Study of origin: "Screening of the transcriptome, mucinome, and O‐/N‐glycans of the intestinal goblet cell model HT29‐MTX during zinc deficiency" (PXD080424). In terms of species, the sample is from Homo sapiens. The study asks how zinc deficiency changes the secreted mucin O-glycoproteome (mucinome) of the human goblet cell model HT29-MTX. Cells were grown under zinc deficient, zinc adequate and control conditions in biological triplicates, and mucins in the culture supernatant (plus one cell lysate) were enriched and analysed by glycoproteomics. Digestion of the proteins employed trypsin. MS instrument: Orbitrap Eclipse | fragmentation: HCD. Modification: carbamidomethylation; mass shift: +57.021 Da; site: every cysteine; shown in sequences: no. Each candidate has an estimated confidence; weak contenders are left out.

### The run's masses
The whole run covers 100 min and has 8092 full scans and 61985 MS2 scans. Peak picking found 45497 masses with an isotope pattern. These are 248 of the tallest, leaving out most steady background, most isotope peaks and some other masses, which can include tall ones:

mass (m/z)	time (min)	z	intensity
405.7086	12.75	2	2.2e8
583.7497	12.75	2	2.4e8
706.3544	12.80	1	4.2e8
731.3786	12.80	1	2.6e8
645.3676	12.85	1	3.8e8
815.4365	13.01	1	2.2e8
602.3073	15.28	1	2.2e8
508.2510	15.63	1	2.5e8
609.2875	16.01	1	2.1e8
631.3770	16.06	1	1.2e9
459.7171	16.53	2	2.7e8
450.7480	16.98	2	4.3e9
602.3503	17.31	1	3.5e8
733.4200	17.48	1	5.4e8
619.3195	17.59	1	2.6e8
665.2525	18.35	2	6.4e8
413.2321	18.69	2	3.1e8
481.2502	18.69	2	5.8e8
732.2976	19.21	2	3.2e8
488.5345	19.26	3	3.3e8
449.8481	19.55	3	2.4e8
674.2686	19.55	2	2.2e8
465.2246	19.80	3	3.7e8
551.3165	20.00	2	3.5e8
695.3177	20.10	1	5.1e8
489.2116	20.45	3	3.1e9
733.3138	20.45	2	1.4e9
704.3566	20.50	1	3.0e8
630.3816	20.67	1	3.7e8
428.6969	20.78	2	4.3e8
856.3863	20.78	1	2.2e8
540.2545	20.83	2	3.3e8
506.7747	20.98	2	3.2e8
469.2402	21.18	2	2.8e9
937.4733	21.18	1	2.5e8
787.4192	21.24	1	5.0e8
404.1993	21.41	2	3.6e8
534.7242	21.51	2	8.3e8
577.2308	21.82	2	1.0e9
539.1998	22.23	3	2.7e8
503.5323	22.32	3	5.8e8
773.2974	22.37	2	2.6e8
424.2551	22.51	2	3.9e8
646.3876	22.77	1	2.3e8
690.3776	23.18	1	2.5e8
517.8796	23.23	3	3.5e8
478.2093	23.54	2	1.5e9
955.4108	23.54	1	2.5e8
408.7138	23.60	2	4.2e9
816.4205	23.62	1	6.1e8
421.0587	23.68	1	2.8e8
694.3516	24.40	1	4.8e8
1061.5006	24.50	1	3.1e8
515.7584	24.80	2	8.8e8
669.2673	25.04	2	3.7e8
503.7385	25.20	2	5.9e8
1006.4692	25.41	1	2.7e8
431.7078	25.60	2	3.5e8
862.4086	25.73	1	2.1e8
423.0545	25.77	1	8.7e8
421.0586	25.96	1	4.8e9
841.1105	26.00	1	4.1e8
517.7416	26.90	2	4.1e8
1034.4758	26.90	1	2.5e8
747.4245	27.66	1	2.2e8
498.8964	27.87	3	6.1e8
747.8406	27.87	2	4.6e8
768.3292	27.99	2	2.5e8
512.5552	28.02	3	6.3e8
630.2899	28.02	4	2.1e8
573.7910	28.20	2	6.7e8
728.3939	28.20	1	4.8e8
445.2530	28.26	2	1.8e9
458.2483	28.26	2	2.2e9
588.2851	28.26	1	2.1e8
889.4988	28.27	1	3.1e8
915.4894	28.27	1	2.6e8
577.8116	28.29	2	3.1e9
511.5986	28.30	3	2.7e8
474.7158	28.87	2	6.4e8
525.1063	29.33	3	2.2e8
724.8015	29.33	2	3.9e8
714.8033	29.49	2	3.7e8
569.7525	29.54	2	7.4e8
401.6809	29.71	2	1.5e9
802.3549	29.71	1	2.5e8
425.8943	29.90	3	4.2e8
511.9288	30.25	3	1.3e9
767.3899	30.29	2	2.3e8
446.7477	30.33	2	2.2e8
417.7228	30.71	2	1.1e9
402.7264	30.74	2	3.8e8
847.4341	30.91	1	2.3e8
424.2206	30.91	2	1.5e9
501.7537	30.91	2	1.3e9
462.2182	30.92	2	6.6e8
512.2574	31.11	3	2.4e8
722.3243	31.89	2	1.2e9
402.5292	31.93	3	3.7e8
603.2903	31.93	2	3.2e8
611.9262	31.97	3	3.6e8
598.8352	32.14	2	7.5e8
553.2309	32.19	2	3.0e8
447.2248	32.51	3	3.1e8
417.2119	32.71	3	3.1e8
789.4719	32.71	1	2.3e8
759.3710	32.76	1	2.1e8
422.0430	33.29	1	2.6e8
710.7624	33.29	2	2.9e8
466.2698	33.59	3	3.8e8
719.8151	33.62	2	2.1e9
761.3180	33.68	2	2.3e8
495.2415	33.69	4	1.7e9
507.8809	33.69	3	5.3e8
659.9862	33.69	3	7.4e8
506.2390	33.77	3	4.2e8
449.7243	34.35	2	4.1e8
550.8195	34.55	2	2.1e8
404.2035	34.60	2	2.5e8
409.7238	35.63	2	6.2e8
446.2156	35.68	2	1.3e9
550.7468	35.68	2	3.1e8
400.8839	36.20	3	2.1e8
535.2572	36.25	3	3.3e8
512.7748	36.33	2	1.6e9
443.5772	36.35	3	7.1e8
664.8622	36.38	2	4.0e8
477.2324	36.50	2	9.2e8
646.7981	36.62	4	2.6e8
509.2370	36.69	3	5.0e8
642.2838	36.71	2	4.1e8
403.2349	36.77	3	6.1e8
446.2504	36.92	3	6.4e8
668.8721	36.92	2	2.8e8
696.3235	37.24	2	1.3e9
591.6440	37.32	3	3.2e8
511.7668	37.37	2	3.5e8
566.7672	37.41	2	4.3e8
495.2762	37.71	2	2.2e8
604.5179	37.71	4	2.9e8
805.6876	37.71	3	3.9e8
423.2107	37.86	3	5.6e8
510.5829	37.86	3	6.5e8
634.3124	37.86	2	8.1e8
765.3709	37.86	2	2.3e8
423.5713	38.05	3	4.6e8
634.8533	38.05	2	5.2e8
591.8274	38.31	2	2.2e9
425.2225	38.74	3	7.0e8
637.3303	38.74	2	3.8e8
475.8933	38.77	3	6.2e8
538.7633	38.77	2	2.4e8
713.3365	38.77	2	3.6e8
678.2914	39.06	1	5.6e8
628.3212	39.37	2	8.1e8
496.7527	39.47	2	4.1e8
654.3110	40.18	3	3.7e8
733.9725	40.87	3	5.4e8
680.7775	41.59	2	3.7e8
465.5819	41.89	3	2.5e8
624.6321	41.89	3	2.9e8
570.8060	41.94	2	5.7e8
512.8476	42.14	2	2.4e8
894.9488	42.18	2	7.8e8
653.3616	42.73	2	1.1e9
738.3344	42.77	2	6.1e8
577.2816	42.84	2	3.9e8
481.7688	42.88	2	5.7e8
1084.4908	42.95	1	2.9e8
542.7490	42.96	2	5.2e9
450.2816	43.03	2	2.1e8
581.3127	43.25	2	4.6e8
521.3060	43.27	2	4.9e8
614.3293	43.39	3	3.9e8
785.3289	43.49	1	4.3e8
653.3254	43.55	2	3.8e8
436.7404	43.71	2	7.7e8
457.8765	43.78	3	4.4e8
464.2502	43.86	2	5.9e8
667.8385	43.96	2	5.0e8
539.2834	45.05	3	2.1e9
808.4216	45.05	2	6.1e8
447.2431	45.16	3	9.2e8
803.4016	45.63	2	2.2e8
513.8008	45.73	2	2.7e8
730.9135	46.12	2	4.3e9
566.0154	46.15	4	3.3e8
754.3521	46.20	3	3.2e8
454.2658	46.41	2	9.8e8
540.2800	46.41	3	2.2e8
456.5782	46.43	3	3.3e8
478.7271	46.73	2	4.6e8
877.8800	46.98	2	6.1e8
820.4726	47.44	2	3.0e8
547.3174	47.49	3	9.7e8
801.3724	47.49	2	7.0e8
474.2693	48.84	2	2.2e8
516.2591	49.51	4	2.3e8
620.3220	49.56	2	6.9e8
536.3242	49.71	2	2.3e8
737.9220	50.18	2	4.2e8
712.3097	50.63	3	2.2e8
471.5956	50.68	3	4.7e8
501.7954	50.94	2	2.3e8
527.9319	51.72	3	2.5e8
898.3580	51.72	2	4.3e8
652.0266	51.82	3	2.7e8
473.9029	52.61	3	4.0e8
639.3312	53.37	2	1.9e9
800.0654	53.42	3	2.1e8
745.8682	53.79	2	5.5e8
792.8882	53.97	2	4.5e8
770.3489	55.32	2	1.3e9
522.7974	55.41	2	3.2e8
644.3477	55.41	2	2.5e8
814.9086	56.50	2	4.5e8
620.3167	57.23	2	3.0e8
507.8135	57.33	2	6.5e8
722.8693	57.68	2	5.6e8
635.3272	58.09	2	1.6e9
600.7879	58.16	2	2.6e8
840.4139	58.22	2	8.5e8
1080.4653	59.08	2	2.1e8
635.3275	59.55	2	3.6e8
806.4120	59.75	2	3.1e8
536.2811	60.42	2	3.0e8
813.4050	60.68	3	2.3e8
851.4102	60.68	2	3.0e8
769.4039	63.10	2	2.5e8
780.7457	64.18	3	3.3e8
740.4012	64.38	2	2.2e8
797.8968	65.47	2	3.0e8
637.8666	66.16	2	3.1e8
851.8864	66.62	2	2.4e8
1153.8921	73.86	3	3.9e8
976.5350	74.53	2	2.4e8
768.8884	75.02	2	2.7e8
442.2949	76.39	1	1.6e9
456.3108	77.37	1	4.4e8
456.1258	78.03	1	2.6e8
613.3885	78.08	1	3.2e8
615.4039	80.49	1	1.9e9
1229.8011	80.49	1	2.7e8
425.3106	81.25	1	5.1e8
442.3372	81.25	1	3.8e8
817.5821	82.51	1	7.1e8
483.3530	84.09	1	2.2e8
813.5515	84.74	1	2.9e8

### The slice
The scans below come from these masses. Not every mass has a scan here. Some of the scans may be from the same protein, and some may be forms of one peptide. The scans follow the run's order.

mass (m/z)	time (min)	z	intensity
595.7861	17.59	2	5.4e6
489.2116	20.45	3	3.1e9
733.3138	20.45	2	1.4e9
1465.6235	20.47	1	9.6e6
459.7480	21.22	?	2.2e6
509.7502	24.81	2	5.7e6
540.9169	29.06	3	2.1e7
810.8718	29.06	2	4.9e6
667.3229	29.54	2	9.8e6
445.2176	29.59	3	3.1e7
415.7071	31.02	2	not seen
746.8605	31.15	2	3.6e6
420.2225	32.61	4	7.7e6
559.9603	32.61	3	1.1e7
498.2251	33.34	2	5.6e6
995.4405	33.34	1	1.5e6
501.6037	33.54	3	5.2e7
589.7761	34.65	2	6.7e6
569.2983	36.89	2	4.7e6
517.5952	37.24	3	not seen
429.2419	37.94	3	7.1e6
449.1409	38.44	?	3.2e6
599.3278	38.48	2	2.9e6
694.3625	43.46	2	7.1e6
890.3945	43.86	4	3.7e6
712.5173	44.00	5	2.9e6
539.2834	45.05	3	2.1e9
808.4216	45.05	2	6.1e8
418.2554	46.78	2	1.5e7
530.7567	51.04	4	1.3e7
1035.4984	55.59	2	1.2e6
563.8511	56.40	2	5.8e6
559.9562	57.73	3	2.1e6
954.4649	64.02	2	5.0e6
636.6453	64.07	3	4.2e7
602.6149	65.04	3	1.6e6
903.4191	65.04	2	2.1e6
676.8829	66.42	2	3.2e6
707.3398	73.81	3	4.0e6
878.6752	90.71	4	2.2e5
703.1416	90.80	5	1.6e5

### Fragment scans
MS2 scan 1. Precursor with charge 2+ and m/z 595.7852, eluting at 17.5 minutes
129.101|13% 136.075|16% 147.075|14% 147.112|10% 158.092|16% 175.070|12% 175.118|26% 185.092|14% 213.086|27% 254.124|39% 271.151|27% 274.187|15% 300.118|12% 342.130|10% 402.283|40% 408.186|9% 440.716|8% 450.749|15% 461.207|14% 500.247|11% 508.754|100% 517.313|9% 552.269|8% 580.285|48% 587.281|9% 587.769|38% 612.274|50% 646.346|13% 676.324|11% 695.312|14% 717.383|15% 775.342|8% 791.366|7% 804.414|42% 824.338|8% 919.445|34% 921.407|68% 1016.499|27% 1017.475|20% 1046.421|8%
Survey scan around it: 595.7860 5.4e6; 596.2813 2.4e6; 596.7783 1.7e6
What it could be: {"SSPDSAEDVRK": 0.99}
Fragment matches:
* 147.112 = y1
* 402.283 = y3
* 517.313 = y4
* 646.346 = y5
* 717.383 = y6
* 804.414 = y7
* 919.445 = y8
* 1016.499 = y9
* 508.754 = y9^2
* 552.269 = y10^2
* 175.070 = b2
* 129.101 = y1-18
* 500.247 = y9-17^2
* 147.075 = a2
* 587.281 = precursor-17^2
* 300.118 = int(SPD)

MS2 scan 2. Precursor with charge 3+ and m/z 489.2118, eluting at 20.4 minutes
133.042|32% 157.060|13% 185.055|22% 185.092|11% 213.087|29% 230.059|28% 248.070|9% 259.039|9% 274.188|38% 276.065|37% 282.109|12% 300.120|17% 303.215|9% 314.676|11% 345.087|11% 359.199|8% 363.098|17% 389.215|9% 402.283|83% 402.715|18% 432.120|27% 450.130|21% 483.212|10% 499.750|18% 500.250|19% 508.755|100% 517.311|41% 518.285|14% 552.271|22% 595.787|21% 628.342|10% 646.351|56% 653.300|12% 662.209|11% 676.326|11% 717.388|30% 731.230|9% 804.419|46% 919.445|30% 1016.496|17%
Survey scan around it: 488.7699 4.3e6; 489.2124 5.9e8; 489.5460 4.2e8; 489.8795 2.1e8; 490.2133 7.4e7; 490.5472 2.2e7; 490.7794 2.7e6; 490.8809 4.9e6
Relative to scan 1, this peptide measures about 275.06 Da heavier. Shared peaks include that scan's y4, y5, y6, y7, y8, y9, y9^2 and y10^2. Shifted by that mass: scan 1's b2 to 450.130 (b4 here).
What it could be: {"CDSSPDSAEDVRK": 0.99}
Fragment matches:
* 303.215 = y2
* 402.283 = y3
* 517.311 = y4
* 646.351 = y5
* 717.388 = y6
* 359.199 = y6^2
* 804.419 = y7
* 402.715 = y7^2
* 919.445 = y8
* 1016.496 = y9
* 508.755 = y9^2
* 552.271 = y10^2
* 595.787 = y11^2
* 653.300 = y12^2
* 276.065 = b2
* 363.098 = b3
* 450.130 = b4
* 662.209 = b6
* 628.342 = y5-18
* 314.676 = y5-18^2
* 499.750 = y9-18^2
* 345.087 = b3-18
* 432.120 = b4-18
* 731.230 = b7-18
* 133.042 = a1
* 248.070 = a2
* 483.212 = precursor-18^3
* 185.092 = int(SP)
* 213.087 = int(PD)
* 282.109 = int(SPD-18)
* 300.120 = int(SPD)
* 500.250 = int(EDVR)

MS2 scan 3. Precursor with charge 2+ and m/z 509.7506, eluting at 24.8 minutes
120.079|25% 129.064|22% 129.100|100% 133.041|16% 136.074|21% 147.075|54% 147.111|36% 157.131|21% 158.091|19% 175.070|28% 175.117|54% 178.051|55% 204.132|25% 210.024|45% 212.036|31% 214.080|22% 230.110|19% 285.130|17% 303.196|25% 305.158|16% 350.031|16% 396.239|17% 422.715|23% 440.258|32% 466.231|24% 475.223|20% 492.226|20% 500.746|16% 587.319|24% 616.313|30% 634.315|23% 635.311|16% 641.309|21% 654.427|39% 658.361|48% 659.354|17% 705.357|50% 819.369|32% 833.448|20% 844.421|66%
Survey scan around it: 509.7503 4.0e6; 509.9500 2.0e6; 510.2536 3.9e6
What it could be: {"SSGEAFHVGK": 0.99}
Fragment matches:
* 147.111 = y1
* 204.132 = y2
* 440.258 = y4
* 587.319 = y5
* 658.361 = y6
* 844.421 = y8
* 422.715 = y8^2
* 466.231 = y9^2
* 175.070 = b2
* 129.100 = y1-18
* 214.080 = b3-18
* 147.075 = a2
* 500.746 = precursor-18^2
* 120.079 = Imm-F

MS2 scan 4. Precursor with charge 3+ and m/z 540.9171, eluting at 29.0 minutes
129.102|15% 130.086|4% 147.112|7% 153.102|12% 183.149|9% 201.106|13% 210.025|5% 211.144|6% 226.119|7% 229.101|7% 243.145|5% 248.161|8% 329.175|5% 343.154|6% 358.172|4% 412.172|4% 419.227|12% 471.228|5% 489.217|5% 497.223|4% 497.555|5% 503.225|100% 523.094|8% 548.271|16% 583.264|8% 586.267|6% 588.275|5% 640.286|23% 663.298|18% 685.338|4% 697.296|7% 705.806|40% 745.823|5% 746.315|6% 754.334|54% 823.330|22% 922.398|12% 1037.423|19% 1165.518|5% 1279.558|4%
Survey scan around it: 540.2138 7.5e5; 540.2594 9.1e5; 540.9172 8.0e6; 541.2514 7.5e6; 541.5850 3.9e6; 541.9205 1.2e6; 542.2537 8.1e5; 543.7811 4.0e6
What it could be: {"LPMNKDVCDEGNTK": 0.99}
Fragment matches:
* 147.112 = y1
* 248.161 = y2
* 419.227 = y4
* 548.271 = y5
* 663.298 = y6
* 823.330 = y7
* 412.172 = y7^2
* 922.398 = y8
* 1037.423 = y9
* 1165.518 = y10
* 583.264 = y10^2
* 1279.558 = y11
* 640.286 = y11^2
* 705.806 = y12^2
* 754.334 = y13^2
* 503.225 = y13^3
* 211.144 = b2
* 129.102 = y1-18
* 130.086 = y1-17
* 697.296 = y12-17^2
* 745.823 = y13-17^2
* 183.149 = a2
* 201.106 = int(PM-28)
* 229.101 = int(PM)
* 243.145 = int(NK)
* 358.172 = int(NKD)
* 489.217 = int(MNKD)
* 586.267 = int(PMNKD)
* 685.338 = int(PMNKDV)

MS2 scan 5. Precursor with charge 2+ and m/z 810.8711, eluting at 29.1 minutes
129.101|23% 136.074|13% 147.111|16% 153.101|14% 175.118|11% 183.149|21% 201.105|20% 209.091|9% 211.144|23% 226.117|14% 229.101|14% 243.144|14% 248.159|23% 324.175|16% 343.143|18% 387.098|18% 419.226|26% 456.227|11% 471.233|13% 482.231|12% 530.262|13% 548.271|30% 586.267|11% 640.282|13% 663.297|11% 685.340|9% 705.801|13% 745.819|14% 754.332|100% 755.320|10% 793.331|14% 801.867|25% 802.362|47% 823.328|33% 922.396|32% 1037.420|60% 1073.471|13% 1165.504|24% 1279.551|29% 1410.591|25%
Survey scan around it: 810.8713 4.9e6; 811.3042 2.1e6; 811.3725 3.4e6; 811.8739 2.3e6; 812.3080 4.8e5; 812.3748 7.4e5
Same neutral mass as scan 4, in a different charge state and at about the same time. Shared peaks include that scan's y7, y8, y9, y10, y11, y11^2, y12^2 and y13^2.
What it could be: {"LPMNKDVCDEGNTK": 0.99}
Fragment matches:
* 147.111 = y1
* 248.159 = y2
* 419.226 = y4
* 548.271 = y5
* 663.297 = y6
* 823.328 = y7
* 922.396 = y8
* 1037.420 = y9
* 1165.504 = y10
* 1279.551 = y11
* 640.282 = y11^2
* 1410.591 = y12
* 705.801 = y12^2
* 754.332 = y13^2
* 211.144 = b2
* 456.227 = b4
* 1073.471 = b9
* 129.101 = y1-18
* 530.262 = y5-18
* 745.819 = y13-17^2
* 324.175 = b3-18
* 183.149 = a2
* 801.867 = precursor-18^2
* 802.362 = precursor-17^2
* 201.105 = int(PM-28)
* 229.101 = int(PM)
* 243.144 = int(NK)
* 343.143 = int(PMN)
* 586.267 = int(PMNKD)

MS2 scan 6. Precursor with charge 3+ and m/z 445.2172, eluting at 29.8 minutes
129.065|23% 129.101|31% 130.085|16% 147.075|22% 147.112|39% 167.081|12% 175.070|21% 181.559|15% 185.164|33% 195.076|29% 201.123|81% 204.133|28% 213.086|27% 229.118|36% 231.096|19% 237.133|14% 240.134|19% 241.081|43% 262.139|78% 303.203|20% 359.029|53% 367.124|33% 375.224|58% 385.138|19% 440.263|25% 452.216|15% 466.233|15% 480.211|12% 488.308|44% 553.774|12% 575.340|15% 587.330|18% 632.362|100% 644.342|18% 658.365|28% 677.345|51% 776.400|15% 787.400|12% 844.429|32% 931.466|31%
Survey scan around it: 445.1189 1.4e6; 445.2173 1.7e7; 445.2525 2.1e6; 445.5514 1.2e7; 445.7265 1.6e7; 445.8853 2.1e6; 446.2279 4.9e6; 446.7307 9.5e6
Against scan 3, this peptide measures about 315.14 Da heavier. The peaks in common include scan 3's y1, y2, y4, y5, y6, y8 and y9^2.
What it could be: {"VESSSGEAFHVGK": 0.99}
Fragment matches:
* 147.112 = y1
* 204.133 = y2
* 303.203 = y3
* 440.263 = y4
* 587.330 = y5
* 658.365 = y6
* 787.400 = y7
* 844.429 = y8
* 931.466 = y9
* 466.233 = y9^2
* 229.118 = b2
* 129.101 = y1-18
* 130.085 = y1-17
* 201.123 = a2

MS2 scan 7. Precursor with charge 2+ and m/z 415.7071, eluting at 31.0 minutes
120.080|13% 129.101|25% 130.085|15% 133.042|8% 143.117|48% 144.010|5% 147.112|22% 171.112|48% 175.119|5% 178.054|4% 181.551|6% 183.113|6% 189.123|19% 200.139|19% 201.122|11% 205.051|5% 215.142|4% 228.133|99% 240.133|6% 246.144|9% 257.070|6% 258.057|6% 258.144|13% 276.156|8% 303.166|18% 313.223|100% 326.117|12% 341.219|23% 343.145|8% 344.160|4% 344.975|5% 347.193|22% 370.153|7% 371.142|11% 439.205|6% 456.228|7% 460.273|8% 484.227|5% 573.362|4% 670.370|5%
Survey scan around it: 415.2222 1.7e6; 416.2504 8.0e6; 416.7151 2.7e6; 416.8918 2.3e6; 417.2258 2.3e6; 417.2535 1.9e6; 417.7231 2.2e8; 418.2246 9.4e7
What it could be: {"CN[Ammonia-loss]LLAEK": 0.90}
Fragment matches:
* 147.112 = y1
* 276.156 = y2
* 347.193 = y3
* 460.273 = y4
* 573.362 = y5
* 670.370 = y6
* 258.057 = b2
* 371.142 = b3
* 484.227 = b4
* 129.101 = y1-18
* 130.085 = y1-17
* 258.144 = y2-18
* 133.042 = a1
* 343.145 = a3
* 456.228 = a4

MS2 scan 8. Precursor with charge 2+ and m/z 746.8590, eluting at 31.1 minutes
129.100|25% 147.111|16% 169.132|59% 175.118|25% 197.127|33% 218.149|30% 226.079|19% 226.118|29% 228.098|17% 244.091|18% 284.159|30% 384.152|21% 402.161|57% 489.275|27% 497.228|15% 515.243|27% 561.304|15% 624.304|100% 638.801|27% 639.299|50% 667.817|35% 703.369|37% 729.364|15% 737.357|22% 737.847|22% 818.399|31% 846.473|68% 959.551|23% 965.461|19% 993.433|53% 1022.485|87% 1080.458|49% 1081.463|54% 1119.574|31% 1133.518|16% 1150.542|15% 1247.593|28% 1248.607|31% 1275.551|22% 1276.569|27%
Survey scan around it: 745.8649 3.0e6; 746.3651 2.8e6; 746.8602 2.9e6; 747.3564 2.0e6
What it could be: {"ASSPQGFDVDRDAK": 0.99}
Fragment matches:
* 147.111 = y1
* 218.149 = y2
* 489.275 = y4
* 703.369 = y6
* 818.399 = y7
* 965.461 = y8
* 1022.485 = y9
* 1150.542 = y10
* 1247.593 = y11
* 624.304 = y11^2
* 667.817 = y12^2
* 1275.551 = b12
* 129.100 = y1-18
* 1133.518 = y10-17
* 228.098 = b3-18
* 737.847 = precursor-18^2
* 1248.607 = y11 isotope

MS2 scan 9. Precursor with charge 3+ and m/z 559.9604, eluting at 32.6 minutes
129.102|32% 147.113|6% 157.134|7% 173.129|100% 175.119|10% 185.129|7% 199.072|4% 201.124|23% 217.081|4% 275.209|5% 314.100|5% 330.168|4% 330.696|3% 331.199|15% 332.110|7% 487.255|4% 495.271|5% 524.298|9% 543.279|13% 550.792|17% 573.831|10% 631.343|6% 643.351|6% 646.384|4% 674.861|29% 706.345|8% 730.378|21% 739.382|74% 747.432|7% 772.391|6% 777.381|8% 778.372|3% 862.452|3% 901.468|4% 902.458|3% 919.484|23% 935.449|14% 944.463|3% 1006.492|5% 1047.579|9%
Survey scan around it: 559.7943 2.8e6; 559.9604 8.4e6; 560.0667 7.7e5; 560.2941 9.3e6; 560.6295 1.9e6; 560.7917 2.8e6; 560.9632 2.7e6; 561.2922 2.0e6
What it could be: {"SLESDVKGDTSGNLKK": 0.99}
Fragment matches:
* 147.113 = y1
* 275.209 = y2
* 646.384 = y6
* 747.432 = y7
* 862.452 = y8
* 919.484 = y9
* 1047.579 = y10
* 524.298 = y10^2
* 573.831 = y11^2
* 631.343 = y12^2
* 674.861 = y13^2
* 739.382 = y14^2
* 201.124 = b2
* 330.168 = b3
* 129.102 = y1-18
* 901.468 = y9-18
* 902.458 = y9-17
* 730.378 = y14-18^2
* 173.129 = a2
* 199.072 = int(ES-18)
* 217.081 = int(ES)
* 314.100 = int(ESD-18)
* 332.110 = int(ESD)

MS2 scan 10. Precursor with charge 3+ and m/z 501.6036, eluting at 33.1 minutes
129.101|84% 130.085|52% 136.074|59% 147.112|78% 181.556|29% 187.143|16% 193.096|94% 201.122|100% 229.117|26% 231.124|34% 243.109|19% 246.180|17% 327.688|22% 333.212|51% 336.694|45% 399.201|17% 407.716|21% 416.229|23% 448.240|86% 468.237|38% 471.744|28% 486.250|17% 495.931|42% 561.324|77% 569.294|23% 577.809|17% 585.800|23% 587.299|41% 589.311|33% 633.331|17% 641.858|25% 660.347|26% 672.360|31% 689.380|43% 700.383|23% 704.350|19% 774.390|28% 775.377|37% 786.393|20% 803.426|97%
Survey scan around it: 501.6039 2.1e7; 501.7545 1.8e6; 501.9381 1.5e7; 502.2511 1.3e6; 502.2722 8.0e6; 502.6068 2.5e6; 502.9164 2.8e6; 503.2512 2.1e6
What it could be: {"GYKHTLNQIDSVK": 0.99}
Fragment matches:
* 147.112 = y1
* 246.180 = y2
* 333.212 = y3
* 448.240 = y4
* 561.324 = y5
* 689.380 = y6
* 803.426 = y7
* 577.809 = y10^2
* 641.858 = y11^2
* 486.250 = b4
* 587.299 = b5
* 700.383 = b6
* 407.716 = b7^2
* 471.744 = b8^2
* 585.800 = b10^2
* 129.101 = y1-18
* 130.085 = y1-17
* 672.360 = y6-17
* 786.393 = y7-17
* 468.237 = b4-18
* 569.294 = b5-18
* 399.201 = b7-17^2
* 193.096 = a2
* 495.931 = precursor-17^3
* 201.122 = int(ID-28)
* 229.117 = int(ID)
* 243.109 = int(NQ)
* 136.074 = Imm-Y

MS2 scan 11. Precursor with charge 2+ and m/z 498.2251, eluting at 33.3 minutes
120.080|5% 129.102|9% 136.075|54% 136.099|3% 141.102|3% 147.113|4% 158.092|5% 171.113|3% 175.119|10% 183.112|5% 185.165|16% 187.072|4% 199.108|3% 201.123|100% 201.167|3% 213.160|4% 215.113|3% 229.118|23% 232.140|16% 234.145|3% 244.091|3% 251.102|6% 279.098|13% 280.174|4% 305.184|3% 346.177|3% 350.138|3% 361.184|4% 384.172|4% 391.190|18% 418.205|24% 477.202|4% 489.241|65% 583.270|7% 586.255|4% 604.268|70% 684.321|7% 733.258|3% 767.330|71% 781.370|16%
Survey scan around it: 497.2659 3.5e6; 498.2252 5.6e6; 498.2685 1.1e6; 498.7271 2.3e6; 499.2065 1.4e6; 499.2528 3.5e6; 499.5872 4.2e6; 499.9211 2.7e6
What it could be: {"DLYDAGEGR": 0.99}
Fragment matches:
* 175.119 = y1
* 232.140 = y2
* 361.184 = y3
* 418.205 = y4
* 489.241 = y5
* 604.268 = y6
* 767.330 = y7
* 384.172 = y7^2
* 229.118 = b2
* 158.092 = y1-17
* 215.113 = y2-17
* 586.255 = y6-18
* 201.123 = a2
* 187.072 = int(DA)
* 244.091 = int(DAG)
* 251.102 = int(YD-28)
* 279.098 = int(YD)
* 136.075 = Imm-Y

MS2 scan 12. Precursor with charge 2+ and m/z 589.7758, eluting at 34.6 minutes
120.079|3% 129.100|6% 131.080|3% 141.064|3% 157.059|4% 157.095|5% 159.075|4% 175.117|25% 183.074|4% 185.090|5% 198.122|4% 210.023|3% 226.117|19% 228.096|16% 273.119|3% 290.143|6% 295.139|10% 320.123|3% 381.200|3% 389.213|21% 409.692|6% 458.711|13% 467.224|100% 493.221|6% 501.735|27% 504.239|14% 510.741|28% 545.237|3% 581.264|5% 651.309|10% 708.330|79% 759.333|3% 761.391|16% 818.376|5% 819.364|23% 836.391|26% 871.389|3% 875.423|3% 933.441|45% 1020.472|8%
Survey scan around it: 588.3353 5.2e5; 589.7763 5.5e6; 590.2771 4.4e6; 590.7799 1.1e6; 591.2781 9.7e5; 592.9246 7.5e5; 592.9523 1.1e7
Compared with scan 8, the neutral mass is about 314.17 Da lighter. Shifted by that mass: that scan's y6 to 389.213 (y3 here), y7 to 504.239 (y4 here), y8 to 651.309 (y5 here), y9 to 708.330 (y6 here), y10 to 836.391 (y7 here).
What it could be: {"ASSPQGFDVDR": 0.99}
Fragment matches:
* 175.117 = y1
* 290.143 = y2
* 389.213 = y3
* 504.239 = y4
* 651.309 = y5
* 708.330 = y6
* 836.391 = y7
* 933.441 = y8
* 467.224 = y8^2
* 1020.472 = y9
* 510.741 = y9^2
* 159.075 = b2
* 273.119 = y2-17
* 818.376 = y7-18
* 819.364 = y7-17
* 409.692 = y7-18^2
* 458.711 = y8-17^2
* 501.735 = y9-18^2
* 141.064 = b2-18
* 228.096 = b3-18
* 871.389 = b9-18
* 131.080 = a2
* 581.264 = precursor-17^2
* 157.095 = int(SP-28)
* 185.090 = int(SP)
* 198.122 = int(PQ-28)
* 226.117 = int(PQ)
* 320.123 = int(GFD)
* 545.237 = int(PQGFD)
* 120.079 = Imm-F

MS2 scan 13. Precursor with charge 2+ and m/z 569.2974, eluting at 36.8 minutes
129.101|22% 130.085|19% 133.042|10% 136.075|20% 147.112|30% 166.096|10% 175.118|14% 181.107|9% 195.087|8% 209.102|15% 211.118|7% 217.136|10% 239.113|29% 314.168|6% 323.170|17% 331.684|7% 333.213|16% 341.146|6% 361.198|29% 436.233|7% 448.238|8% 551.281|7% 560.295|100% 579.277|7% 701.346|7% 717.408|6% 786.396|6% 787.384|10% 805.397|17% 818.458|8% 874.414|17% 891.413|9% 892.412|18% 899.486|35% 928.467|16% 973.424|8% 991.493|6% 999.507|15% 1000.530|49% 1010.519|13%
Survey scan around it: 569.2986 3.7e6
What it could be: {"HTLN[Ammonia-loss]QIDSVK": 0.45, "HTLNQ[Ammonia-loss]IDSVK": 0.30, "another sequence or form": 0.25}
Fragment matches, taking the likeliest candidate:
* 147.112 = y1
* 333.213 = y3
* 448.238 = y4
* 786.396 = y7
* 899.486 = y8
* 1000.530 = y9
* 239.113 = b2
* 892.412 = b8
* 991.493 = b9
* 129.101 = y1-18
* 130.085 = y1-17
* 787.384 = b7-18
* 874.414 = b8-18
* 211.118 = a2
* 560.295 = precursor-18^2

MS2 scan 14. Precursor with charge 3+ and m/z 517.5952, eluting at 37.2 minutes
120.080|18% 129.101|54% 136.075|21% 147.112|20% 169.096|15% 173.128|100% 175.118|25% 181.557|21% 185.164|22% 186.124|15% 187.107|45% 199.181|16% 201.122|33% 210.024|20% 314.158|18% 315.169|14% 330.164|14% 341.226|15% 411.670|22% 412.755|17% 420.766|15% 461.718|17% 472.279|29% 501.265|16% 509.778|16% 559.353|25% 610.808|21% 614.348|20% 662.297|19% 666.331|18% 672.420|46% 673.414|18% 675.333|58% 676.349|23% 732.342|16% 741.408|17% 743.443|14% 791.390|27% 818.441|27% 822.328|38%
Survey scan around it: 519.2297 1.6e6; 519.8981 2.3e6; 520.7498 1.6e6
What it could be: {"SLESDVKGDTSGNLK via the M+1 peak": 0.80, "another sequence or form": 0.20}
Fragment matches:
* 147.112 = y1
* 791.390 = y8
* 509.778 = y10^2
* 610.808 = y12^2
* 675.333 = y13^2
* 201.122 = b2
* 330.164 = b3
* 129.101 = y1-18
* 501.265 = y5-17
* 173.128 = a2

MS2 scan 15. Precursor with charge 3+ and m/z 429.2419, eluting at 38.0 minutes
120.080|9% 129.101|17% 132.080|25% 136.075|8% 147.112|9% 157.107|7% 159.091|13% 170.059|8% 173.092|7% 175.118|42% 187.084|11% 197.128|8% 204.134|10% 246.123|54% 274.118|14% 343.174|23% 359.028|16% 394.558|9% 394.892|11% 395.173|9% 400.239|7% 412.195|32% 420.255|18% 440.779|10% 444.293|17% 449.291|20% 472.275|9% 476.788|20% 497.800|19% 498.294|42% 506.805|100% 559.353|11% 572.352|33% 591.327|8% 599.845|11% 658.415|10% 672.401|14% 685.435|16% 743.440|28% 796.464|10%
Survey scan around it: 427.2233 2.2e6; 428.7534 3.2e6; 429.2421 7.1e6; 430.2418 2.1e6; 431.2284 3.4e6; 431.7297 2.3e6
What it could be: {"SWDVTRPLRR": 0.90}
Fragment matches:
* 175.118 = y1
* 449.291 = y7^2
* 506.805 = y8^2
* 599.845 = y9^2
* 274.118 = b2
* 157.107 = y1-18
* 440.779 = y7-17^2
* 497.800 = y8-18^2
* 498.294 = y8-17^2
* 591.327 = y9-17^2
* 246.123 = a2
* 159.091 = Imm-W

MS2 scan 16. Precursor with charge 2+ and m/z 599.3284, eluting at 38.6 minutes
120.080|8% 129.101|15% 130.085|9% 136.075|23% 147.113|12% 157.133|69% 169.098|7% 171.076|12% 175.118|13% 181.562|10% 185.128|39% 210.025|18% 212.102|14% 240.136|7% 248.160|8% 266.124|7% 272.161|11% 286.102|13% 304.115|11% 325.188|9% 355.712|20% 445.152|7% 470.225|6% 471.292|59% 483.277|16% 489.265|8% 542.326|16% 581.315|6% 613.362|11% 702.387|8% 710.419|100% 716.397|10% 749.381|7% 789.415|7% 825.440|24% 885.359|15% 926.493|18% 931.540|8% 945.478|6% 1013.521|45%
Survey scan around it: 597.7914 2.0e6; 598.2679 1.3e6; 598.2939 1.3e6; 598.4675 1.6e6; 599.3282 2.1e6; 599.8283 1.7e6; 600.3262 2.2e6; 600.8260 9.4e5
What it could be: {"ALSTDPAAPNLK": 0.99}
Fragment matches:
* 147.113 = y1
* 471.292 = y4
* 542.326 = y5
* 613.362 = y6
* 710.419 = y7
* 355.712 = y7^2
* 825.440 = y8
* 926.493 = y9
* 1013.521 = y10
* 185.128 = b2
* 272.161 = b3
* 129.101 = y1-18
* 130.085 = y1-17
* 470.225 = b5-18
* 157.133 = a2
* 169.098 = int(PA)
* 212.102 = int(PN)
* 240.136 = int(PAA)
* 286.102 = int(STD-18)
* 304.115 = int(STD)
* 325.188 = int(PNL)

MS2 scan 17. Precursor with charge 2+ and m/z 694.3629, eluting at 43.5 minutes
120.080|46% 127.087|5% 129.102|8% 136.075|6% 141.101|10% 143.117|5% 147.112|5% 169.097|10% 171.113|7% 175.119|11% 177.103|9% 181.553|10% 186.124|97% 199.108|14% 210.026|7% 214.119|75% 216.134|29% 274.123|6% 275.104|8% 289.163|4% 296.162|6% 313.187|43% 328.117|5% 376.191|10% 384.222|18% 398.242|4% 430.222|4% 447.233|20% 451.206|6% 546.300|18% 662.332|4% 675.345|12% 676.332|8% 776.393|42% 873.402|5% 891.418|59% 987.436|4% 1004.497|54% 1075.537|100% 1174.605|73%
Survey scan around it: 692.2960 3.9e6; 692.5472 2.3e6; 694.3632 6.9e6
What it could be: {"NVVALDTEVASNR": 0.99}
Fragment matches:
* 175.119 = y1
* 289.163 = y2
* 376.191 = y3
* 447.233 = y4
* 546.300 = y5
* 675.345 = y6
* 776.393 = y7
* 891.418 = y8
* 1004.497 = y9
* 1075.537 = y10
* 1174.605 = y11
* 214.119 = b2
* 313.187 = b3
* 384.222 = b4
* 873.402 = y8-18
* 296.162 = b3-17
* 186.124 = a2
* 143.117 = int(VA-28)
* 171.113 = int(VA)

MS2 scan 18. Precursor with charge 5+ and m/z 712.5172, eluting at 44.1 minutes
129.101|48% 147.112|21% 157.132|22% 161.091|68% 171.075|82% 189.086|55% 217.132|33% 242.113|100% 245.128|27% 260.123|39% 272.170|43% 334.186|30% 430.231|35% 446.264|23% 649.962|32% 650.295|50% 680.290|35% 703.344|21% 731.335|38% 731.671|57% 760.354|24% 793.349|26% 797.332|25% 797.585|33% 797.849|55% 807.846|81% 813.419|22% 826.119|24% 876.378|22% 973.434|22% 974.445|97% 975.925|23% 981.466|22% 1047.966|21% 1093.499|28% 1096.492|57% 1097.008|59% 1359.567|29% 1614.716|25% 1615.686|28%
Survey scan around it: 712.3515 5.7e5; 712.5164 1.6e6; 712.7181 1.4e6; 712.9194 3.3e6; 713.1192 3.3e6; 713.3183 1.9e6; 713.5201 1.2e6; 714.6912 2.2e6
What it could be: {"TSALSDKSCESNSPFPVHPGTPECCTHEGLEK": 0.90}
Fragment matches:
* 147.112 = y1
* 446.264 = y4
* 813.419 = y7
* 973.434 = y8
* 1359.567 = y11
* 680.290 = y11^2
* 1614.716 = y14
* 807.846 = y14^2
* 876.378 = y15^2
* 974.445 = y17^2
* 649.962 = y17^3
* 1047.966 = y18^2
* 1096.492 = y19^2
* 731.335 = y19^3
* 760.354 = y20^3
* 189.086 = b2
* 260.123 = b3
* 129.101 = y1-18
* 171.075 = b2-18
* 242.113 = b3-18
* 797.332 = b15-18^2
* 797.849 = b15-17^2
* 161.091 = a2
* 217.132 = int(PF-28)
* 245.128 = int(PF)
* 334.186 = int(PVH)
* 650.295 = y17^3 isotope
* 731.671 = y19^3 isotope

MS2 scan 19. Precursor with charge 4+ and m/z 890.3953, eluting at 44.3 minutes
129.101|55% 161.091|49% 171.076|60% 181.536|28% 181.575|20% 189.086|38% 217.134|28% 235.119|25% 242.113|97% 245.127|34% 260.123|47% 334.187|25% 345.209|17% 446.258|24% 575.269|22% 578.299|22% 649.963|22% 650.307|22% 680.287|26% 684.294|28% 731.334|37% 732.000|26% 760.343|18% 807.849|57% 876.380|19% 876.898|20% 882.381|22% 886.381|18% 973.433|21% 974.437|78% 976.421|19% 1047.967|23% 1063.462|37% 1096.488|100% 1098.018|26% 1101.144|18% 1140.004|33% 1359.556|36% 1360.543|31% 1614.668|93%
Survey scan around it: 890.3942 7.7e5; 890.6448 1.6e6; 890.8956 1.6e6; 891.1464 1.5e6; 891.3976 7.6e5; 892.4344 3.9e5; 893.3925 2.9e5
Same neutral mass as scan 18, in a different charge state and at about the same time. Shared peaks include scan 18's y14^2, y15^2, y17^2, y17^3, y18^2, y19^2, y19^3 and y20^3.
What it could be: {"TSALSDKSCESNSPFPVHPGTPECCTHEGLEK": 0.90}
Fragment matches:
* 446.258 = y4
* 973.433 = y8
* 1359.556 = y11
* 680.287 = y11^2
* 1614.668 = y14
* 807.849 = y14^2
* 876.380 = y15^2
* 974.437 = y17^2
* 649.963 = y17^3
* 1047.967 = y18^2
* 1096.488 = y19^2
* 731.334 = y19^3
* 1140.004 = y20^2
* 760.343 = y20^3
* 189.086 = b2
* 260.123 = b3
* 575.269 = b6
* 684.294 = b13^2
* 129.101 = y1-18
* 171.076 = b2-18
* 242.113 = b3-18
* 161.091 = a2
* 217.134 = int(PF-28)
* 235.119 = int(HP)
* 245.127 = int(PF)
* 334.187 = int(PVH)

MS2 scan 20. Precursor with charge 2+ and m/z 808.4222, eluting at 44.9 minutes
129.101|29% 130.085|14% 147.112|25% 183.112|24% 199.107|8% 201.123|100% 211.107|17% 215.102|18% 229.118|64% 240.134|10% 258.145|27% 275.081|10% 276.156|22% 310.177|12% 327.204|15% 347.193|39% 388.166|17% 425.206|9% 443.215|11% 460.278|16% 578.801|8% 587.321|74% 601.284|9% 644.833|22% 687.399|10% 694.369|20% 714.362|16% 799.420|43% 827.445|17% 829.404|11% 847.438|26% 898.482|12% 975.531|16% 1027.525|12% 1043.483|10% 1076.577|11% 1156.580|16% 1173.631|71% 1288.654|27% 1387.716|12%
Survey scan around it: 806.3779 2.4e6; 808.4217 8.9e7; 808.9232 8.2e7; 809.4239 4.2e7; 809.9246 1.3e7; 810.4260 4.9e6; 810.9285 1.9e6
Against scan 7, the neutral mass is about 785.43 Da heavier. Recurring here: that scan's y1, y2, y3 and y4. Shifted by that mass: that scan's b2 to 1043.483 (b9 here), b3 to 1156.580 (b10 here).
What it could be: {"EVVDPTKCNLLAEK": 0.99}
Fragment matches:
* 147.112 = y1
* 276.156 = y2
* 347.193 = y3
* 460.278 = y4
* 687.399 = y6
* 847.438 = y7
* 975.531 = y8
* 1076.577 = y9
* 1173.631 = y10
* 587.321 = y10^2
* 1288.654 = y11
* 644.833 = y11^2
* 1387.716 = y12
* 694.369 = y12^2
* 229.118 = b2
* 443.215 = b4
* 1043.483 = b9
* 1156.580 = b10
* 129.101 = y1-18
* 130.085 = y1-17
* 258.145 = y2-18
* 578.801 = y10-17^2
* 211.107 = b2-18
* 310.177 = b3-18
* 425.206 = b4-18
* 201.123 = a2
* 799.420 = precursor-18^2
* 199.107 = int(PT)
* 215.102 = int(VD)
* 275.081 = int(CN)
* 327.204 = int(PTK)
* 388.166 = int(CNL)
* 714.362 = int(PTKCNL)

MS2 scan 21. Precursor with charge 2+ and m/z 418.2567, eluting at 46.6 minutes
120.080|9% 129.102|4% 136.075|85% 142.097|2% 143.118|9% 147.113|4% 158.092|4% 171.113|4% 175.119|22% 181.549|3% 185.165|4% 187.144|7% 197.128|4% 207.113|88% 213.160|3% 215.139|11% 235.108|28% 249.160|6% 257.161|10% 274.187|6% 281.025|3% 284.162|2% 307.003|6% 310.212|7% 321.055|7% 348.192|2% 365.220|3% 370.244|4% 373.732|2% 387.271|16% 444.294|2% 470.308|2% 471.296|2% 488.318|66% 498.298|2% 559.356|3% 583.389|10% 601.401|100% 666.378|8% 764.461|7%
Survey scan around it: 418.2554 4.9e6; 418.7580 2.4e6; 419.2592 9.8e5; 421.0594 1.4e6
What it could be: {"AYLTLVR": 0.99}
Fragment matches:
* 175.119 = y1
* 274.187 = y2
* 387.271 = y3
* 488.318 = y4
* 601.401 = y5
* 764.461 = y6
* 235.108 = b2
* 348.192 = b3
* 158.092 = y1-17
* 257.161 = y2-17
* 370.244 = y3-17
* 470.308 = y4-18
* 471.296 = y4-17
* 583.389 = y5-18
* 373.732 = y6-18^2
* 207.113 = a2
* 185.165 = int(LV-28)
* 187.144 = int(LT-28)
* 197.128 = int(LT-18)
* 213.160 = int(LV)
* 215.139 = int(LT)
* 136.075 = Imm-Y

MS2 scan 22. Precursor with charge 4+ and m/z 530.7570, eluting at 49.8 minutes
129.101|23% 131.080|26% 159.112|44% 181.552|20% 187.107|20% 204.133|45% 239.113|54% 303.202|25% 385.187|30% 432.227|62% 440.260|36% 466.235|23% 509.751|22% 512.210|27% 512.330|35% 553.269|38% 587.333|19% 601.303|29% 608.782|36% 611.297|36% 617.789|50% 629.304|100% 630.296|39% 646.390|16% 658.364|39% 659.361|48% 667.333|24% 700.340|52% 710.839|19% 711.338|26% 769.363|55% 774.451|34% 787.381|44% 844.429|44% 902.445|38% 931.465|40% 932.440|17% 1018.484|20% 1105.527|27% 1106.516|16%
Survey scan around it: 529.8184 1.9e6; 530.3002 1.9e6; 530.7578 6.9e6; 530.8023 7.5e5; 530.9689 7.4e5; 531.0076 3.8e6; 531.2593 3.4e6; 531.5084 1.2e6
Relative to scan 6, this peptide measures about 786.37 Da heavier. The peaks in common include scan 6's y2, y3, y4, y5, y6, y8, y9 and y9^2.
What it could be: {"HTFSGVASVESSSGEAFHVGK": 0.99}
Fragment matches:
* 204.133 = y2
* 303.202 = y3
* 440.260 = y4
* 587.333 = y5
* 658.364 = y6
* 844.429 = y8
* 931.465 = y9
* 466.235 = y9^2
* 1018.484 = y10
* 509.751 = y10^2
* 1105.527 = y11
* 553.269 = y11^2
* 617.789 = y12^2
* 667.333 = y13^2
* 710.839 = y14^2
* 239.113 = b2
* 629.304 = b6
* 700.340 = b7
* 787.381 = b8
* 129.101 = y1-18
* 187.107 = y2-17
* 608.782 = y12-18^2
* 932.440 = y19-18^2
* 611.297 = b6-18
* 769.363 = b8-18
* 385.187 = b8-18^2
* 711.338 = y14^2 isotope

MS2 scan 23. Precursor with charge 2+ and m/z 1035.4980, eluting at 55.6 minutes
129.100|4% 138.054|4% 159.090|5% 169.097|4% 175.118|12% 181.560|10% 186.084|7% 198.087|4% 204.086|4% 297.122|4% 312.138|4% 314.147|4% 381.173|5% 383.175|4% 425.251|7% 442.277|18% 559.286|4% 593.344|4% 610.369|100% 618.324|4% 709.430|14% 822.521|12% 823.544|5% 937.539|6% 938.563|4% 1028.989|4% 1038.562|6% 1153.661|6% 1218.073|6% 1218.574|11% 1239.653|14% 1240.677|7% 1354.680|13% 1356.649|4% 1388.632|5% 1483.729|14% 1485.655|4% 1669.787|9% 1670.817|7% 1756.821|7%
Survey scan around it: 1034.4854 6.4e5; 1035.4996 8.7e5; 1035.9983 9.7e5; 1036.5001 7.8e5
What it could be: {"ANQSWEDSNTDLVPAPAVR": 0.99}
Fragment matches:
* 175.118 = y1
* 442.277 = y4
* 610.369 = y6
* 709.430 = y7
* 822.521 = y8
* 937.539 = y9
* 1239.653 = y12
* 1354.680 = y13
* 1483.729 = y14
* 1669.787 = y15
* 1756.821 = y16
* 186.084 = b2
* 314.147 = b3
* 425.251 = y4-17
* 593.344 = y6-17
* 297.122 = b3-17
* 383.175 = b4-18
* 169.097 = int(PA)
* 159.090 = Imm-W

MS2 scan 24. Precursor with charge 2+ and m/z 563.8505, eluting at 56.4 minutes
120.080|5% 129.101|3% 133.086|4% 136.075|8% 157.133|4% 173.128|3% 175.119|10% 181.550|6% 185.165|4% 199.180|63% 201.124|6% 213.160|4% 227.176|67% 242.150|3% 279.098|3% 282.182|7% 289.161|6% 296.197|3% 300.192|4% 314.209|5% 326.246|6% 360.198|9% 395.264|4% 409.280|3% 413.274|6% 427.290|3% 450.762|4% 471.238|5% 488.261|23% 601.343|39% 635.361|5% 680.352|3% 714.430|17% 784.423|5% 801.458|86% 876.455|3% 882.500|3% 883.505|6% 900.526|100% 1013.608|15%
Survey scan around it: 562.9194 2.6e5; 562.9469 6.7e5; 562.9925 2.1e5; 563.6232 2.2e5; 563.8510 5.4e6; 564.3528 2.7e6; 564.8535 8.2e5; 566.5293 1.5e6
What it could be: {"ILVSLLQANR": 0.99}
Fragment matches:
* 175.119 = y1
* 289.161 = y2
* 360.198 = y3
* 488.261 = y4
* 601.343 = y5
* 714.430 = y6
* 801.458 = y7
* 900.526 = y8
* 450.762 = y8^2
* 1013.608 = y9
* 227.176 = b2
* 326.246 = b3
* 413.274 = b4
* 471.238 = y4-17
* 784.423 = y7-17
* 882.500 = y8-18
* 883.505 = y8-17
* 395.264 = b4-18
* 199.180 = a2
* 173.128 = int(SL-28)
* 185.165 = int(LV-28)
* 201.124 = int(SL)
* 213.160 = int(LV)
* 242.150 = int(LQ)
* 282.182 = int(LVS-18)
* 296.197 = int(SLL-18)
* 300.192 = int(LVS)
* 314.209 = int(SLL)

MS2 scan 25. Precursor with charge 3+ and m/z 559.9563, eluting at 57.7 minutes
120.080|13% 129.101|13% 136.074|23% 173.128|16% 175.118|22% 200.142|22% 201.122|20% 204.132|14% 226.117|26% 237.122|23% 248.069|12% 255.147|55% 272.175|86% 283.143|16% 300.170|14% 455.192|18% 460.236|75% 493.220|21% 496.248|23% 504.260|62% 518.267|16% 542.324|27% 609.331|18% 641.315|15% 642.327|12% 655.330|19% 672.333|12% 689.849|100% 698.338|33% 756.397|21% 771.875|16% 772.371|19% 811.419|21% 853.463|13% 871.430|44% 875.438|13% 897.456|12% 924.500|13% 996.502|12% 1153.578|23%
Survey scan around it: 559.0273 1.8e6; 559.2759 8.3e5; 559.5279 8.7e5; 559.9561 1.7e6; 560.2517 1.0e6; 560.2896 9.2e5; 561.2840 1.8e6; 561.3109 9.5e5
What it could be: {"WLPQNDLLGHPMTR": 0.99}
Fragment matches:
* 175.118 = y1
* 504.260 = y4
* 641.315 = y5
* 698.338 = y6
* 811.419 = y7
* 924.500 = y8
* 1153.578 = y10
* 689.849 = y12^2
* 460.236 = y12^3
* 300.170 = b2
* 272.175 = a2

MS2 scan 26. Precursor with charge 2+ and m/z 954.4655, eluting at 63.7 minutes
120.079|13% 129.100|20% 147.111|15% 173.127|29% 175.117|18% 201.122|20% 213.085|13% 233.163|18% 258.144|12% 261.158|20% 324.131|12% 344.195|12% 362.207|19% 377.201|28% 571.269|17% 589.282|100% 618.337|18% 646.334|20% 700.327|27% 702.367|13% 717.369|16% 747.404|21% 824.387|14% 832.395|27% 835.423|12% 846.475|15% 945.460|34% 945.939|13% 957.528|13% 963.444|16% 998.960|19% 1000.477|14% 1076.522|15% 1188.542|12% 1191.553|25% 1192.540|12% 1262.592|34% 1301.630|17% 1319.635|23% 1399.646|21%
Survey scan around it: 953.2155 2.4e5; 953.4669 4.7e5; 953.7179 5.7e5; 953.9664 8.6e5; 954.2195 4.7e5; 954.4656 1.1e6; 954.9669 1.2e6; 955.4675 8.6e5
What it could be: {"LFTFHADICTLPDTEK": 0.99}
Fragment matches:
* 147.111 = y1
* 377.201 = y3
* 589.282 = y5
* 702.367 = y6
* 963.444 = y8
* 1076.522 = y9
* 1191.553 = y10
* 1262.592 = y11
* 1399.646 = y12
* 700.327 = y12^2
* 824.387 = y14^2
* 261.158 = b2
* 362.207 = b3
* 646.334 = b5
* 717.369 = b6
* 832.395 = b7
* 1319.635 = b11
* 129.100 = y1-18
* 258.144 = y2-18
* 571.269 = y5-18
* 344.195 = b3-18
* 1188.542 = b10-18
* 1301.630 = b11-18
* 233.163 = a2
* 618.337 = a5
* 945.460 = precursor-18^2
* 945.939 = precursor-17^2
* 213.085 = int(PD)
* 324.131 = int(HAD)
* 120.079 = Imm-F

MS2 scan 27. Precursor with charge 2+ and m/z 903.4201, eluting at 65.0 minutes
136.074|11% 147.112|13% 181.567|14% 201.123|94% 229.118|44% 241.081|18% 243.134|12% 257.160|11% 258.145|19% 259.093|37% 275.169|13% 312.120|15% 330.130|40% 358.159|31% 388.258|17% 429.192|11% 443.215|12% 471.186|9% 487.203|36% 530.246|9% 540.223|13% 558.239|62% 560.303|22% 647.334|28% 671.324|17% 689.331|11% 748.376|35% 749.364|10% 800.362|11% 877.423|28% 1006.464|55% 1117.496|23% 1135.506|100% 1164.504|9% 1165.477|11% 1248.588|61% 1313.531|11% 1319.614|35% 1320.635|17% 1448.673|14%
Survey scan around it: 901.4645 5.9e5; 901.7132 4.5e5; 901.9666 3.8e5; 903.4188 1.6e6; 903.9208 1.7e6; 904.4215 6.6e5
What it could be: {"DIEEAIEEETSGDLQK": 0.99}
Fragment matches:
* 147.112 = y1
* 275.169 = y2
* 388.258 = y3
* 560.303 = y5
* 647.334 = y6
* 748.376 = y7
* 877.423 = y8
* 1006.464 = y9
* 1135.506 = y10
* 1248.588 = y11
* 1319.614 = y12
* 1448.673 = y13
* 229.118 = b2
* 358.159 = b3
* 487.203 = b4
* 558.239 = b5
* 671.324 = b6
* 800.362 = b7
* 257.160 = y2-18
* 258.145 = y2-17
* 1117.496 = y10-18
* 540.223 = b5-18
* 201.123 = a2
* 530.246 = a5
* 241.081 = int(EE-18)
* 243.134 = int(IE)
* 259.093 = int(EE)
* 312.120 = int(EEA-18)
* 330.130 = int(EEA)
* 443.215 = int(IEEA)

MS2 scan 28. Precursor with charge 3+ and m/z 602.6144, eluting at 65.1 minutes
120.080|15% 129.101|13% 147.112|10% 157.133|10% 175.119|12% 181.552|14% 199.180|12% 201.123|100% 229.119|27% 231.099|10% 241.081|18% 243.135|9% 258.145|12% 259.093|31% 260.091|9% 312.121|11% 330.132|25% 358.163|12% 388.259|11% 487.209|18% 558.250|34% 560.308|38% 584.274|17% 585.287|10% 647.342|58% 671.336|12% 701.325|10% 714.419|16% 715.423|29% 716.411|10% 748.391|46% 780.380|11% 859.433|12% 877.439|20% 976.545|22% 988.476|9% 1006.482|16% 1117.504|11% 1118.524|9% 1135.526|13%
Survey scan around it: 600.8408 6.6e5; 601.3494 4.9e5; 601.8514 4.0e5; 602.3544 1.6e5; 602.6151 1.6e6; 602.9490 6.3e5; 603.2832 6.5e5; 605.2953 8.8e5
Same neutral mass as scan 27, in a different charge state and at about the same time. Recurring here: that scan's y1, y3, y5, y6, y7, y8, y9 and y10.
What it could be: {"DIEEAIEEETSGDLQK": 0.99}
Fragment matches:
* 147.112 = y1
* 388.259 = y3
* 560.308 = y5
* 647.342 = y6
* 748.391 = y7
* 877.439 = y8
* 1006.482 = y9
* 1135.526 = y10
* 229.119 = b2
* 358.163 = b3
* 487.209 = b4
* 558.250 = b5
* 671.336 = b6
* 258.145 = y2-17
* 859.433 = y8-18
* 988.476 = y9-18
* 1117.504 = y10-18
* 780.380 = y14-18^2
* 201.123 = a2
* 231.099 = int(ET)
* 243.135 = int(IE)
* 259.093 = int(EE)
* 260.091 = int(SGD)
* 312.121 = int(EEA-18)
* 330.132 = int(EEA)

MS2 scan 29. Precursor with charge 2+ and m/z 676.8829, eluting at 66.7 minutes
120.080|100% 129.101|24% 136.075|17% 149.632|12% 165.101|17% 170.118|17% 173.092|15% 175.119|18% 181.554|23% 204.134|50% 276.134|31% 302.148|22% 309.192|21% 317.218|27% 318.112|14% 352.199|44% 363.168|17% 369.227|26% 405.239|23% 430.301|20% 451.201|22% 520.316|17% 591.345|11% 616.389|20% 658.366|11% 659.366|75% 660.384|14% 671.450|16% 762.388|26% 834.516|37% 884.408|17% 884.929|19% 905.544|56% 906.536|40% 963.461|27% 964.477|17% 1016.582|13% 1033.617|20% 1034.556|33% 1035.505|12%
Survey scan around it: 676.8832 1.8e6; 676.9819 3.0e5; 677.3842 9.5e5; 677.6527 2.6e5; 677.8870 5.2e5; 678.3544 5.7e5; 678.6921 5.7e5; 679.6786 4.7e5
What it could be: {"ATFQAYQILIGK": 0.99}
Fragment matches:
* 204.134 = y2
* 317.218 = y3
* 430.301 = y4
* 671.450 = y6
* 905.544 = y8
* 173.092 = b2
* 129.101 = y1-18
* 1016.582 = y9-17
* 302.148 = b3-18
* 363.168 = int(QAY)
* 120.080 = Imm-F
* 136.075 = Imm-Y

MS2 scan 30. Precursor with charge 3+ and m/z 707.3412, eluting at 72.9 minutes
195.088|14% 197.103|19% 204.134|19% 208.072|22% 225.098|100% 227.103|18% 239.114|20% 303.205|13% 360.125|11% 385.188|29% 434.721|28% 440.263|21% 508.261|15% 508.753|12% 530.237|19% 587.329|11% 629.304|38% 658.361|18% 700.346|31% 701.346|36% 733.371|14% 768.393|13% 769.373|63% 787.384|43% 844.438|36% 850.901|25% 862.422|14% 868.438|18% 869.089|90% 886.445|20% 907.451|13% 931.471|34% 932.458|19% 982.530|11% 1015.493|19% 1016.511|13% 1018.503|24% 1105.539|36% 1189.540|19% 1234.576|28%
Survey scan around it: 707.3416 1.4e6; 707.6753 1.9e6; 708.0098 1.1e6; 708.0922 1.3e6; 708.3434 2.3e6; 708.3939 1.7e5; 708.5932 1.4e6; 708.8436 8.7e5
The same neutral mass as scan 22, in a different charge state, but 23 min later. Shared peaks include scan 22's y3, y4, y5, y6, y8, y9, y10 and y11.
What it could be: {"HTFSGVASVESSSGEAFHVGK": 0.99}
Fragment matches:
* 204.134 = y2
* 303.205 = y3
* 440.263 = y4
* 587.329 = y5
* 658.361 = y6
* 844.438 = y8
* 931.471 = y9
* 1018.503 = y10
* 1105.539 = y11
* 1234.576 = y12
* 239.114 = b2
* 530.237 = b5
* 629.304 = b6
* 700.346 = b7
* 787.384 = b8
* 886.445 = b9
* 1015.493 = b10
* 1189.540 = b12
* 932.458 = y19-18^2
* 769.373 = b8-18
* 385.188 = b8-18^2
* 868.438 = b9-18
* 434.721 = b9-18^2
* 701.346 = precursor-18^3

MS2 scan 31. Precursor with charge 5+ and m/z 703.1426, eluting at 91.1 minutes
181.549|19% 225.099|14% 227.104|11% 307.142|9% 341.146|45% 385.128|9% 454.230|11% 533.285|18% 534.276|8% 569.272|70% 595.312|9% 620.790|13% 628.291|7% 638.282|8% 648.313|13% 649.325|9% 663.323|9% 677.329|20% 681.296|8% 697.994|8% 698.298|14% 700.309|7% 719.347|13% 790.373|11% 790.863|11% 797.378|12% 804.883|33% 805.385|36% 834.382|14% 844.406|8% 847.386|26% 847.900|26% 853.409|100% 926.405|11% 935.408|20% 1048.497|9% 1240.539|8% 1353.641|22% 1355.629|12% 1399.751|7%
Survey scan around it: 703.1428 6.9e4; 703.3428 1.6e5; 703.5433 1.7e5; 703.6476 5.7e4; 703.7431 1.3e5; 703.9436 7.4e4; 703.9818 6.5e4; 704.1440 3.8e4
What it could be: {"SHCIAEVEKDAIPENLPPLTADFAEDKDVCK": 0.90}
Fragment matches:
* 307.142 = y2
* 649.325 = y5
* 804.883 = y14^2
* 853.409 = y15^2
* 569.272 = y15^3
* 225.099 = b2
* 385.128 = b3
* 698.298 = b6
* 926.405 = b8
* 1240.539 = b11
* 620.790 = b11^2
* 1353.641 = b12
* 677.329 = b12^2
* 790.373 = b14^2
* 847.386 = b15^2
* 844.406 = y15-18^2
* 227.104 = int(PE)
* 341.146 = int(PEN)
* 454.230 = int(IPEN)
* 805.385 = y14^2 isotope

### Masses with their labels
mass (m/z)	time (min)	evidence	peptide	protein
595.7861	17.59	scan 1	SSPDSAEDVRK	AHSG of Bos taurus, a contaminant
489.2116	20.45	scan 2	CDSSPDSAEDVRK	AHSG of Bos taurus, a contaminant
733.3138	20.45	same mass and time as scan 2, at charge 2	CDSSPDSAEDVRK	AHSG of Bos taurus, a contaminant
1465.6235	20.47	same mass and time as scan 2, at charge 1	CDSSPDSAEDVRK	AHSG of Bos taurus, a contaminant
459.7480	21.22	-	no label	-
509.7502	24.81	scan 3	SSGEAFHVGK	AHSG of Bos taurus, a contaminant
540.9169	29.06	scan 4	LPMNKDVCDEGNTK	GC of Bos taurus, a contaminant
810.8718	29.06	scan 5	LPMNKDVCDEGNTK	GC of Bos taurus, a contaminant
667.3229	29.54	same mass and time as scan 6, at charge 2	VESSSGEAFHVGK	AHSG of Bos taurus, a contaminant
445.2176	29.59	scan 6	VESSSGEAFHVGK	AHSG of Bos taurus, a contaminant
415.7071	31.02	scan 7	CN[Ammonia-loss]LLAEK	AHSG of Bos taurus, a contaminant
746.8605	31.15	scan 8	ASSPQGFDVDRDAK	ANXA13
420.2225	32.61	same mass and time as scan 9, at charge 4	SLESDVKGDTSGNLKK	ANXA13
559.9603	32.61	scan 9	SLESDVKGDTSGNLKK	ANXA13
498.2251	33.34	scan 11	DLYDAGEGR	ANXA13
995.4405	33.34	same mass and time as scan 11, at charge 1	DLYDAGEGR	ANXA13
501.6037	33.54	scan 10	GYKHTLNQIDSVK	AHSG of Bos taurus, a contaminant
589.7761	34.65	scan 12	ASSPQGFDVDR	ANXA13
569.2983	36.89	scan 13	HTLN[Ammonia-loss]QIDSVK (only a guess)	AHSG of Bos taurus, a contaminant, if the peptide is right
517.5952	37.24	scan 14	SLESDVKGDTSGNLK via the M+1 peak (uncertain)	ANXA13, if the peptide is right
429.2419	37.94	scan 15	SWDVTRPLRR	GDF15
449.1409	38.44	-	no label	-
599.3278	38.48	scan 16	ALSTDPAAPNLK	TLN1
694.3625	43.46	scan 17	NVVALDTEVASNR	LDLR
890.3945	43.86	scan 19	TSALSDKSCESNSPFPVHPGTPECCTHEGLEK	GC of Bos taurus, a contaminant
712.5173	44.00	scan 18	TSALSDKSCESNSPFPVHPGTPECCTHEGLEK	GC of Bos taurus, a contaminant
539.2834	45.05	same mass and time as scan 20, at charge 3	EVVDPTKCNLLAEK	AHSG of Bos taurus, a contaminant
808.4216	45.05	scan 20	EVVDPTKCNLLAEK	AHSG of Bos taurus, a contaminant
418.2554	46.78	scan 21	AYLTLVR	ANXA13
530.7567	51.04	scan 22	HTFSGVASVESSSGEAFHVGK	AHSG of Bos taurus, a contaminant
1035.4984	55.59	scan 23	ANQSWEDSNTDLVPAPAVR	GDF15
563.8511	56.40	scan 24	ILVSLLQANR	ANXA13
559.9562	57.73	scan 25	WLPQNDLLGHPMTR	UGT1A10 (or a close relative)
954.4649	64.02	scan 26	LFTFHADICTLPDTEK	ALB of Bos taurus, a contaminant
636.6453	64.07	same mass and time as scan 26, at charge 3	LFTFHADICTLPDTEK	ALB of Bos taurus, a contaminant
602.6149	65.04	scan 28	DIEEAIEEETSGDLQK	ANXA13
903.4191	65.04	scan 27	DIEEAIEEETSGDLQK	ANXA13
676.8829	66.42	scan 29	ATFQAYQILIGK	ANXA13
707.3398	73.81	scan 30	HTFSGVASVESSSGEAFHVGK	AHSG of Bos taurus, a contaminant
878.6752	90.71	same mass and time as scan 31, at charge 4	SHCIAEVEKDAIPENLPPLTADFAEDKDVCK	ALB of Bos taurus, a contaminant
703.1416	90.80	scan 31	SHCIAEVEKDAIPENLPPLTADFAEDKDVCK	ALB of Bos taurus, a contaminant

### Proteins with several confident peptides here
- Scans 1, 2, 3, 6, 7, 10, 20, 22 and 30: 8 peptides of Alpha-2-HS-glycoprotein (AHSG, P12763, Bos taurus), a common contaminant. These scans cover residues 55-67, 132-144, 212-225 and 313-333 of its 359 residues. Scan 13 may belong here too.
- Scans 4, 5, 18 and 19: 2 peptides of Vitamin D-binding protein (GC, Q3MHN5, Bos taurus), a common contaminant. These scans cover residues 88-119 and 327-340 of its 474 residues.
- Scans 8, 9, 11, 12, 21, 24, 27, 28 and 29: 8 peptides of Annexin A13 (ANXA13, P27216). These scans cover residues 8-21, 135-160, 177-185 and 207-241 of its 316 residues. Scan 14 may belong here too.
- Scans 15 and 23: 2 peptides of Growth/differentiation factor 15 (GDF15, Q99988). These scans cover residues 69-87 and 134-143 of its 308 residues.
- Scans 26 and 31: 2 peptides of Albumin (ALB, P02769, Bos taurus), a common contaminant. These scans cover residues 310-340 and 529-544 of its 607 residues.